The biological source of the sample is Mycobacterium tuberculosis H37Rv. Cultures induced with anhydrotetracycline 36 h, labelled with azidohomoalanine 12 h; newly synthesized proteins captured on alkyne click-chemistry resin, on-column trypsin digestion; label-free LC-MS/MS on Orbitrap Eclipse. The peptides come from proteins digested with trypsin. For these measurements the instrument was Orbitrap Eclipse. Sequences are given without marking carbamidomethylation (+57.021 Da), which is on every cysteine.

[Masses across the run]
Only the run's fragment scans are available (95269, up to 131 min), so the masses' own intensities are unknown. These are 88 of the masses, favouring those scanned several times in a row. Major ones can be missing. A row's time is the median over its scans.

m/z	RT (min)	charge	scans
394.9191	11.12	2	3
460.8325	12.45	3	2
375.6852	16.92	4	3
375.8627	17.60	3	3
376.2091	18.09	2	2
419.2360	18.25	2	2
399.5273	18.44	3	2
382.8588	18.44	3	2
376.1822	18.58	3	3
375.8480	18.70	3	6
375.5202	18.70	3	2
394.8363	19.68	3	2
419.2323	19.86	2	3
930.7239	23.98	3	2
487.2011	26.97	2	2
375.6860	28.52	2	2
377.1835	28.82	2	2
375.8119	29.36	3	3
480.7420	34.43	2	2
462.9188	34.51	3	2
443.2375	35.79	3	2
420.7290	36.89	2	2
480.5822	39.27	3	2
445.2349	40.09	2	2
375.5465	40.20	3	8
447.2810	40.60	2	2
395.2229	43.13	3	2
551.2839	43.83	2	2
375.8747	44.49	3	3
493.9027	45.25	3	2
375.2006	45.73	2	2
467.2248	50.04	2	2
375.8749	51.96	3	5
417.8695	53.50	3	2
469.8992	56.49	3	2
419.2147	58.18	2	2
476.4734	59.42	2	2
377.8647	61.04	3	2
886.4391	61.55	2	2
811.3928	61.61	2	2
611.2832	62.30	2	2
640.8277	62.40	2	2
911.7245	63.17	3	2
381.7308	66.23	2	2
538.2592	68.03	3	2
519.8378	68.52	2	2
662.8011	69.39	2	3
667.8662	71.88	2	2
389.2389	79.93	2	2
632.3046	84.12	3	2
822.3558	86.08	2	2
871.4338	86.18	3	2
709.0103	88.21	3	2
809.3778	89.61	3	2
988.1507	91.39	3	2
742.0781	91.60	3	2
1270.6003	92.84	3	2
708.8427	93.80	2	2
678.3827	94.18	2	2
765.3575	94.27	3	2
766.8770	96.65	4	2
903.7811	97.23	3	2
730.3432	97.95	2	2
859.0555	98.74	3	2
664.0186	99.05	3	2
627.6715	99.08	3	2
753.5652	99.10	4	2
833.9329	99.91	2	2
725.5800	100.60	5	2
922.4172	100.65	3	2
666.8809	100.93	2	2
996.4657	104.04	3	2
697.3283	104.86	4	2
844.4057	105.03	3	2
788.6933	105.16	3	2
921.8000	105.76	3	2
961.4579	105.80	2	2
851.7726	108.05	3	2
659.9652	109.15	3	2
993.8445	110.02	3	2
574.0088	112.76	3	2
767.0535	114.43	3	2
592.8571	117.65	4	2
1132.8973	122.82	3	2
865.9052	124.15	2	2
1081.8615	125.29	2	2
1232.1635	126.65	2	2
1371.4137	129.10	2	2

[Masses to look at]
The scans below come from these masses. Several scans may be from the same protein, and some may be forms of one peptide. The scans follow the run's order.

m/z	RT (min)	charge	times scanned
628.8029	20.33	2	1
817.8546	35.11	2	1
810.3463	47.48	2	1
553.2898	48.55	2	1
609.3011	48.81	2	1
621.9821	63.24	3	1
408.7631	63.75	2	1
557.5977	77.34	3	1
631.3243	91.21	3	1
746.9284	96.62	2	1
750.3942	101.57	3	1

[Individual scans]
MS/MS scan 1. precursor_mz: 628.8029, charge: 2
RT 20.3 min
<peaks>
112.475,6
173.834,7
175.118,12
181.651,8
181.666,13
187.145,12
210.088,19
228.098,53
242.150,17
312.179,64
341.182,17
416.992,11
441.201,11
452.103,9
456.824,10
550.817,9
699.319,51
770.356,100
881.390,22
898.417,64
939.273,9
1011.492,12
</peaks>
Peaks accounted for:
- 175.118: y1 +R
- 312.179: y2 +H
- 699.319: y6
- 770.356: y7 +A
- 898.417: y8 +Q
- 1011.492: y9 +L
- 881.390: y8-NH3
- 441.201: y8-NH3^2+
- 228.098: b3-H2O
- 341.182: b4-H2O
- 242.150: internal-LQ
Candidate peptides: {"GSTLQAGQSDHR": 0.99}
From: NADH-quinone oxidoreductase subunit G (nuoG, P9WIV9)

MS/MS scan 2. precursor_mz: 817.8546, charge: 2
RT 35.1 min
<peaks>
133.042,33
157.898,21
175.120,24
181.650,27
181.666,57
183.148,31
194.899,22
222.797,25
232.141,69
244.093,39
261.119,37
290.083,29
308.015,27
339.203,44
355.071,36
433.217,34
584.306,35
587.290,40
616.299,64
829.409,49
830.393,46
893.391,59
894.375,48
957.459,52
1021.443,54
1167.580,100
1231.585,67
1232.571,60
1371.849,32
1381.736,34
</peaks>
Peaks accounted for:
- 175.120: y1 +R
- 232.141: y2 +G
- 433.217: y4 +SN
- 893.391: y8
- 1021.443: y9 +Q
- 1231.585: y11 +PL
- 616.299: y11^2+
- 244.093: b3 +GGE
- 587.290: y6-CH4SO
- 339.203: internal-PLQ
- 133.042: imm C(cam)
Candidate peptides: {"GGECPLQNQAM[Oxidation]SNGR": 0.99}
From: NADH-quinone oxidoreductase subunit G (nuoG, P9WIV9)

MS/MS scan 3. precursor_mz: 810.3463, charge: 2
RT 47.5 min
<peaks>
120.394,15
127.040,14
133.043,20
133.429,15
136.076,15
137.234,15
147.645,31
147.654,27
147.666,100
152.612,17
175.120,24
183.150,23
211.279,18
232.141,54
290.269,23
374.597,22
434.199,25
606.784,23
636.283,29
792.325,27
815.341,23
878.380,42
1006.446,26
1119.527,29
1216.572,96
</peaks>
Compared with scan 2, this peptide measures about 15.02 Da lighter. Shared peaks include scan 2's y1 and y2. Shifted by that mass: scan 2's y8 to 878.380, y9 to 1006.446, y11 to 1216.572.
Peaks accounted for:
- 175.120: y1 +R
- 232.141: y2 +G
- 434.199: y4 +SN[Deamidated]
- 636.283: y6 +AM
- 878.380: y8 +NQ
- 1006.446: y9 +Q
- 1119.527: y10 +L
- 1216.572: y11 +P
- 133.043: imm C(cam)
Candidate peptides: {"GGECPLQNQAMSN[Deamidated]GR": 0.99}
From: NADH-quinone oxidoreductase subunit G (nuoG, P9WIV9)

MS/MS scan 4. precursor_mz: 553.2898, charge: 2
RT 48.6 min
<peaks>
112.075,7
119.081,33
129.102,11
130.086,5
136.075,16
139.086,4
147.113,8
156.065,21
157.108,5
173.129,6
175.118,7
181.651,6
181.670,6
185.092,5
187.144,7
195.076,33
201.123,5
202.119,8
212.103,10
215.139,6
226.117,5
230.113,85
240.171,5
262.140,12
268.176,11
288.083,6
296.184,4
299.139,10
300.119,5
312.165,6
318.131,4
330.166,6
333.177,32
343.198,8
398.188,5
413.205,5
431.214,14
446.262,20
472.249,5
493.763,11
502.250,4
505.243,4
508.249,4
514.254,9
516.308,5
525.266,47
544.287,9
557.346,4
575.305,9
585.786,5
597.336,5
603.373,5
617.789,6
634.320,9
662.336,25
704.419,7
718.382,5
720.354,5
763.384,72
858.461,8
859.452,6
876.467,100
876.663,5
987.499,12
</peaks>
Peaks accounted for:
- 147.113: y1 +K
- 262.140: y2 +D
- 333.177: y3 +A
- 446.262: y4 +I
- 575.305: y5 +E
- 662.336: y6 +S
- 763.384: y7 +T
- 876.467: y8 +L
- 230.113: b2 +TQ
- 343.198: b3 +L
- 129.102: y1-H2O
- 130.086: y1-NH3
- 858.461: y8-H2O
- 987.499: y9-NH3
- 493.763: y9-H2O^2+
- 212.103: b2-H2O
- 514.254: b5-NH3
- 202.119: a2
- 544.287: p-H2O^2+
- 187.144: internal-LT-CO
- 215.139: internal-LT
- 300.119: internal-TSE-H2O
- 318.131: internal-TSE
- 330.166: internal-SEI
- 431.214: internal-LTSE
Candidate peptides: {"TQLTSEIADK": 0.99}
From: NADH-quinone oxidoreductase subunit G (nuoG, P9WIV9)

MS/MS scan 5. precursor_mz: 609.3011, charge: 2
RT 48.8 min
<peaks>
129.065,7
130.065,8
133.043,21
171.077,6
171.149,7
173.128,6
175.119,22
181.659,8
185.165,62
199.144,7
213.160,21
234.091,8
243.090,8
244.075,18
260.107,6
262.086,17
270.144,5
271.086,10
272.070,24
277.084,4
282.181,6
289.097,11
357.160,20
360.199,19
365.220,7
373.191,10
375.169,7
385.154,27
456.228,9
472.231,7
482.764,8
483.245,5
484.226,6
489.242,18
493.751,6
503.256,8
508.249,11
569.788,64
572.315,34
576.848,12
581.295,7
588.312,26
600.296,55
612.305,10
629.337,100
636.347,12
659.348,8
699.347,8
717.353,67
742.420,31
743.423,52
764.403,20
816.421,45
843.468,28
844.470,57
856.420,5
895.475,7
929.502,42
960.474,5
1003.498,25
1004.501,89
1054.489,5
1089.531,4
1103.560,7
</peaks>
Peaks accounted for:
- 175.119: y1 +R
- 360.199: y3 +GQ
- 489.242: y4 +E
- 588.312: y5 +V
- 717.353: y6 +E
- 816.421: y7 +V
- 929.502: y8 +L
- 1089.531: y9 +C
- 289.097: b2 +QC
- 699.347: y6-H2O
- 271.086: b2-H2O
- 272.070: b2-NH3
- 385.154: b3-NH3
- 484.226: b4-NH3
- 600.296: p-H2O^2+
- 133.043: imm C(cam)
Candidate peptides: {"QCLVEVEGQR": 0.99}
From: NADH-quinone oxidoreductase subunit G (nuoG, P9WIV9)
Looks chimeric with: IVCTLGPATQR, charge 2, m/z 608.33; its peaks: b2 213.160, b3 373.191, y5 572.315, y6 629.337, y7 742.420, y8 843.468, y9 1003.498

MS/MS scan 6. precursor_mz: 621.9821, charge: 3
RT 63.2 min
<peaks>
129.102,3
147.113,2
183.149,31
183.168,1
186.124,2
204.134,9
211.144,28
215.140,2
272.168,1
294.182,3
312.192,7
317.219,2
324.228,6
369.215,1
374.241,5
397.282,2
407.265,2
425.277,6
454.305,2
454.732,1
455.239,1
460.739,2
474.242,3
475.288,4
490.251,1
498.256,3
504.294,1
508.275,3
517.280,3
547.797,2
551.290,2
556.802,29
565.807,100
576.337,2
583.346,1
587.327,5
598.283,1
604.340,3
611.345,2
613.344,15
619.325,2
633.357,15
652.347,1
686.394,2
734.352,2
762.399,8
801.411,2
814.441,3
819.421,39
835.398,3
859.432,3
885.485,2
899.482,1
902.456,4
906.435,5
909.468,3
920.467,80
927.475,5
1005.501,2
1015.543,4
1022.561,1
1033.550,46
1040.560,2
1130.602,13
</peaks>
Peaks accounted for:
- 504.294: y4
- 619.325: y5 +D
- 734.352: y6 +D
- 835.398: y7 +T
- 906.435: y8 +A
- 1005.501: y9 +V
- 859.432: b8
- 1130.602: b11 +VAT
- 565.807: b11^2+
- 556.802: b11-H2O^2+
- 369.215: internal-PLAS
Candidate peptides: {"KPLASCTTVATDDMVVR": 0.90}
From: NADH-quinone oxidoreductase subunit G (nuoG, P9WIV9)
Looks chimeric with: LPLTGEGTTGLGK, charge 2, m/z 622.35; its peaks: y1 147.113, y2 204.134, b2 211.144, y3 317.219, b3 324.228, y4 374.241, b4 425.277, y5 475.288, y6 576.337, b6 611.345, y7 633.357, y8 762.399, y9 819.421, y10 920.467, b10 927.475, y11 1033.550, b11 1040.560

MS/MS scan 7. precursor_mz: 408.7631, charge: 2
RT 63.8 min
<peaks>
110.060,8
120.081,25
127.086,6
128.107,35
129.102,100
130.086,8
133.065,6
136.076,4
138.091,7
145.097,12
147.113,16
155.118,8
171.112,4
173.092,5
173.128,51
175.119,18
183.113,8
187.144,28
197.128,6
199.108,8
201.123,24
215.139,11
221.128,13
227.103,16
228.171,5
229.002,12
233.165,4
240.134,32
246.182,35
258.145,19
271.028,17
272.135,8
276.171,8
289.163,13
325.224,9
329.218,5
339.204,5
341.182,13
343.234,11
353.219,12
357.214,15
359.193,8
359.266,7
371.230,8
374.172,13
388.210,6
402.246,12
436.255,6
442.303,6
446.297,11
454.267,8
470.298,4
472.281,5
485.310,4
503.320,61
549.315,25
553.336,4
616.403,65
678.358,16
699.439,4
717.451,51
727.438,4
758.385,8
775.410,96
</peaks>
Peaks accounted for:
- 147.113: y1 +K
- 246.182: y2 +V
- 359.266: y3 +I
- 446.297: y4 +S
- 503.320: y5 +G
- 616.403: y6 +I
- 717.451: y7 +T
- 201.123: b2 +VT
- 371.230: b4 +IG
- 129.102: y1-H2O
- 130.086: y1-NH3
- 228.171: y2-H2O
- 215.139: y4-NH3^2+
- 485.310: y5-H2O
- 699.439: y7-H2O
- 183.113: b2-H2O
- 353.219: b4-H2O
- 553.336: b6-H2O
- 173.128: a2
- 343.234: a4
- 240.134: internal-IGS-H2O
- 258.145: internal-IGS
- 357.214: internal-GSIV
- 359.193: internal-TIGS
Candidate peptides: {"VTIGSIVK": 0.99}
From: NADH-quinone oxidoreductase subunit G (nuoG, P9WIV9)
Looks chimeric with: ATFKPEFINR, charge 3, m/z 408.22; its peaks: b2 173.092, y1 175.119, y2 289.163, y3 402.246, y4 549.315, y5 678.358, y6 775.410

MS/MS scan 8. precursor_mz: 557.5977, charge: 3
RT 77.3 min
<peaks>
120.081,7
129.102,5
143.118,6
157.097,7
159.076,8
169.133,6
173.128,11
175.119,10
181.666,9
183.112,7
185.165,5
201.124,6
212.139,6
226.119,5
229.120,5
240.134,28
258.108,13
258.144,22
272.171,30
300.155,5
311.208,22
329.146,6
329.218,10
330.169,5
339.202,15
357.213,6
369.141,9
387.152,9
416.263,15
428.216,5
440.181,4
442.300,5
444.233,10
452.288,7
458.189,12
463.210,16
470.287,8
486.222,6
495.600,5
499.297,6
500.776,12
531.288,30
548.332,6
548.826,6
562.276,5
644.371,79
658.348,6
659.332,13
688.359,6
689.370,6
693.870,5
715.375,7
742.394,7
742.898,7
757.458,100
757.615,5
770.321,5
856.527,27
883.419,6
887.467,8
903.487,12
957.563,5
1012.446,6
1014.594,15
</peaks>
Peaks accounted for:
- 175.119: y1 +R
- 463.210: y4 +GAC
- 562.276: y5 +V
- 659.332: y6 +P
- 330.169: y6^2+
- 770.321: b6
- 883.419: b7 +L
- 1012.446: b8 +E
- 120.081: imm F
Candidate peptides: {"FCDHPLLEPVGACR": 0.90}
From: NADH-quinone oxidoreductase subunit G (nuoG, P9WIV9)
Looks chimeric with: VGTVIIDQLR, charge 2, m/z 557.34; its peaks: b2 157.097, b3 258.144, b4 357.213, y3 416.263, y4 531.288, y5 644.371, y6 757.458, y7 856.527, y9 1014.594

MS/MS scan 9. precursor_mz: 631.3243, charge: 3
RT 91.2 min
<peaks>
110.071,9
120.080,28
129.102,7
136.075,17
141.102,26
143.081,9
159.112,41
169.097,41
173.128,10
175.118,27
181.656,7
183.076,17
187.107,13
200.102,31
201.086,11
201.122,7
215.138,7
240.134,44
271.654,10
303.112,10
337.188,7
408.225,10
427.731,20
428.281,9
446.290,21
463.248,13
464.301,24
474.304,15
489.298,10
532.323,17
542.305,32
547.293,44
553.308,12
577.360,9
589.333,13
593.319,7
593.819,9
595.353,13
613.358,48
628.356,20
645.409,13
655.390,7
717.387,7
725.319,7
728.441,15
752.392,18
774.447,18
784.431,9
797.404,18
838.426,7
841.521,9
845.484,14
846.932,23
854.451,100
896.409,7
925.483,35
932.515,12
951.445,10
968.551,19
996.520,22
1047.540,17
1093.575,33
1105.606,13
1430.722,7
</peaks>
Peaks accounted for:
- 175.118: y1 +R
- 542.305: y6
- 271.654: y6^2+
- 655.390: y7 +L
- 784.431: y8 +E
- 968.551: y10 +IA
- 1105.606: y11 +H
- 553.308: y11^2+
- 717.387: y14^2+ +AAW
- 797.404: y15^2+ +C
- 846.932: y16^2+ +V
- 200.102: b2 +AQ
- 183.076: b2-NH3
- 240.134: internal-PAA
- 303.112: internal-CAA
- 110.071: imm H
Candidate peptides: {"AQVCAAWHIAELPAAAGR": 0.99}
From: NADH-quinone oxidoreductase subunit G (nuoG, P9WIV9)

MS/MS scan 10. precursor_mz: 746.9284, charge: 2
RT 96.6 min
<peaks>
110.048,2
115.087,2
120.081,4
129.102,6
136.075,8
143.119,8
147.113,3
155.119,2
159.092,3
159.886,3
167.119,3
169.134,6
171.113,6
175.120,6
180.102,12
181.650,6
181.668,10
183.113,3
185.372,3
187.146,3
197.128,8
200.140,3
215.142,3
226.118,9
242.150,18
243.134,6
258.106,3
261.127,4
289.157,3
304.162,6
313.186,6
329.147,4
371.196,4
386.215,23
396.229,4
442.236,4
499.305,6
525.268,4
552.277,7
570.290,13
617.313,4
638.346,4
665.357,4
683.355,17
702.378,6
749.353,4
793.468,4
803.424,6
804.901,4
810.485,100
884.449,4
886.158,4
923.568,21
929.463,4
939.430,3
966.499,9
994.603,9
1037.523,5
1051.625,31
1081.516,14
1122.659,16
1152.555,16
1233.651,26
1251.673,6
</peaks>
Peaks accounted for:
- 175.120: y1 +R
- 289.157: y3 +GG
- 386.215: y4 +P
- 499.305: y5 +L
- 810.485: y8 +PTL
- 923.568: y9 +L
- 994.603: y10 +A
- 1051.625: y11 +G
- 1122.659: y12 +A
- 242.150: b3 +GAL
- 371.196: b4 +E
- 442.236: b5 +A
- 570.290: b7 +GA
- 793.468: y8-NH3
- 552.277: b7-H2O
- 665.357: b8-H2O
- 243.134: internal-LE
- 313.186: internal-AGAL
- 329.147: internal-EAGA
Candidate peptides: {"GALEAGALPTLLPGGR": 0.99}
From: NADH-quinone oxidoreductase subunit G (nuoG, P9WIV9)

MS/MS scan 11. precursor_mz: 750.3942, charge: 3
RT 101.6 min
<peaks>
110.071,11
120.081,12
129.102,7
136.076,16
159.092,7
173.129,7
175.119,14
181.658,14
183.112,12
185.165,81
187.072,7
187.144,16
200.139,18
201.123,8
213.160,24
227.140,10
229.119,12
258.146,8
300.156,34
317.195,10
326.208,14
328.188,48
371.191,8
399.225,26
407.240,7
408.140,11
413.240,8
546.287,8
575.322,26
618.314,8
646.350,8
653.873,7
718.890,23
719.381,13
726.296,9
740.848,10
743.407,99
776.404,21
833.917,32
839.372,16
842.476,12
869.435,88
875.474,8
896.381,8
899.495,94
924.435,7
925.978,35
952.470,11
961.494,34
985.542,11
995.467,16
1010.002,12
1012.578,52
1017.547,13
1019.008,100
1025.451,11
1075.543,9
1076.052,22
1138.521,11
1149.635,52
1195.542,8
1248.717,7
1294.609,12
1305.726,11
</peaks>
Peaks accounted for:
- 175.119: y1 +R
- 317.195: y3 +AA
- 646.350: y6 +TVE
- 743.407: y7 +P
- 842.476: y8 +V
- 899.495: y9 +G
- 1012.578: y10 +L
- 1149.635: y11 +H
- 575.322: y11^2+
- 1248.717: y12 +V
- 1305.726: y13 +G
- 718.890: y14^2+ +M
- 776.404: y15^2+ +D
- 833.917: y16^2+ +D
- 869.435: y17^2+ +A
- 925.978: y18^2+ +L
- 961.494: y19^2+ +A
- 1019.008: y20^2+ +D
- 1075.543: y21^2+ +L
- 213.160: b2 +VL
- 328.188: b3 +D
- 399.225: b4 +A
- 1010.002: y20-H2O^2+
- 185.165: a2
- 173.129: internal-TV-CO
- 183.112: internal-TV-H2O
- 187.072: internal-DA
- 201.123: internal-TV
- 229.119: internal-LD
- 300.156: internal-LDA
- 371.191: internal-DALA
- 407.240: internal-GVHL
- 413.240: internal-LDAL
- 110.071: imm H
- 1076.052: y21^2+ 13C
Candidate peptides: {"VLDALADDMGVHLGVPTVEAAR": 0.99}
From: NADH-quinone oxidoreductase subunit G (nuoG, P9WIV9)

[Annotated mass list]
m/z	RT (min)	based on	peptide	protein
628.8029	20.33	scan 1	GSTLQAGQSDHR	nuoG
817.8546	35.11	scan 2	GGECPLQNQAM[Oxidation]SNGR	nuoG
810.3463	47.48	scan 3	GGECPLQNQAMSN[Deamidated]GR	nuoG
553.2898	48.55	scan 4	TQLTSEIADK	nuoG
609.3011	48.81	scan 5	QCLVEVEGQR	nuoG
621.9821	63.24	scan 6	KPLASCTTVATDDMVVR	nuoG
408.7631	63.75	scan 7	VTIGSIVK	nuoG
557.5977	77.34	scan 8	FCDHPLLEPVGACR	nuoG
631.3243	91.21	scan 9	AQVCAAWHIAELPAAAGR	nuoG
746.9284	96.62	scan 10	GALEAGALPTLLPGGR	nuoG
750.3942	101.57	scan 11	VLDALADDMGVHLGVPTVEAAR	nuoG

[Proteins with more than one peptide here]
- Scans 1, 2, 3, 4, 5, 6, 7, 8, 9, 10 and 11: 10 peptides of NADH-quinone oxidoreductase subunit G (nuoG, P9WIV9). These scans cover residues 48-98, 121-135, 511-526, 535-552, 641-674 and 794-801 of its 806 residues.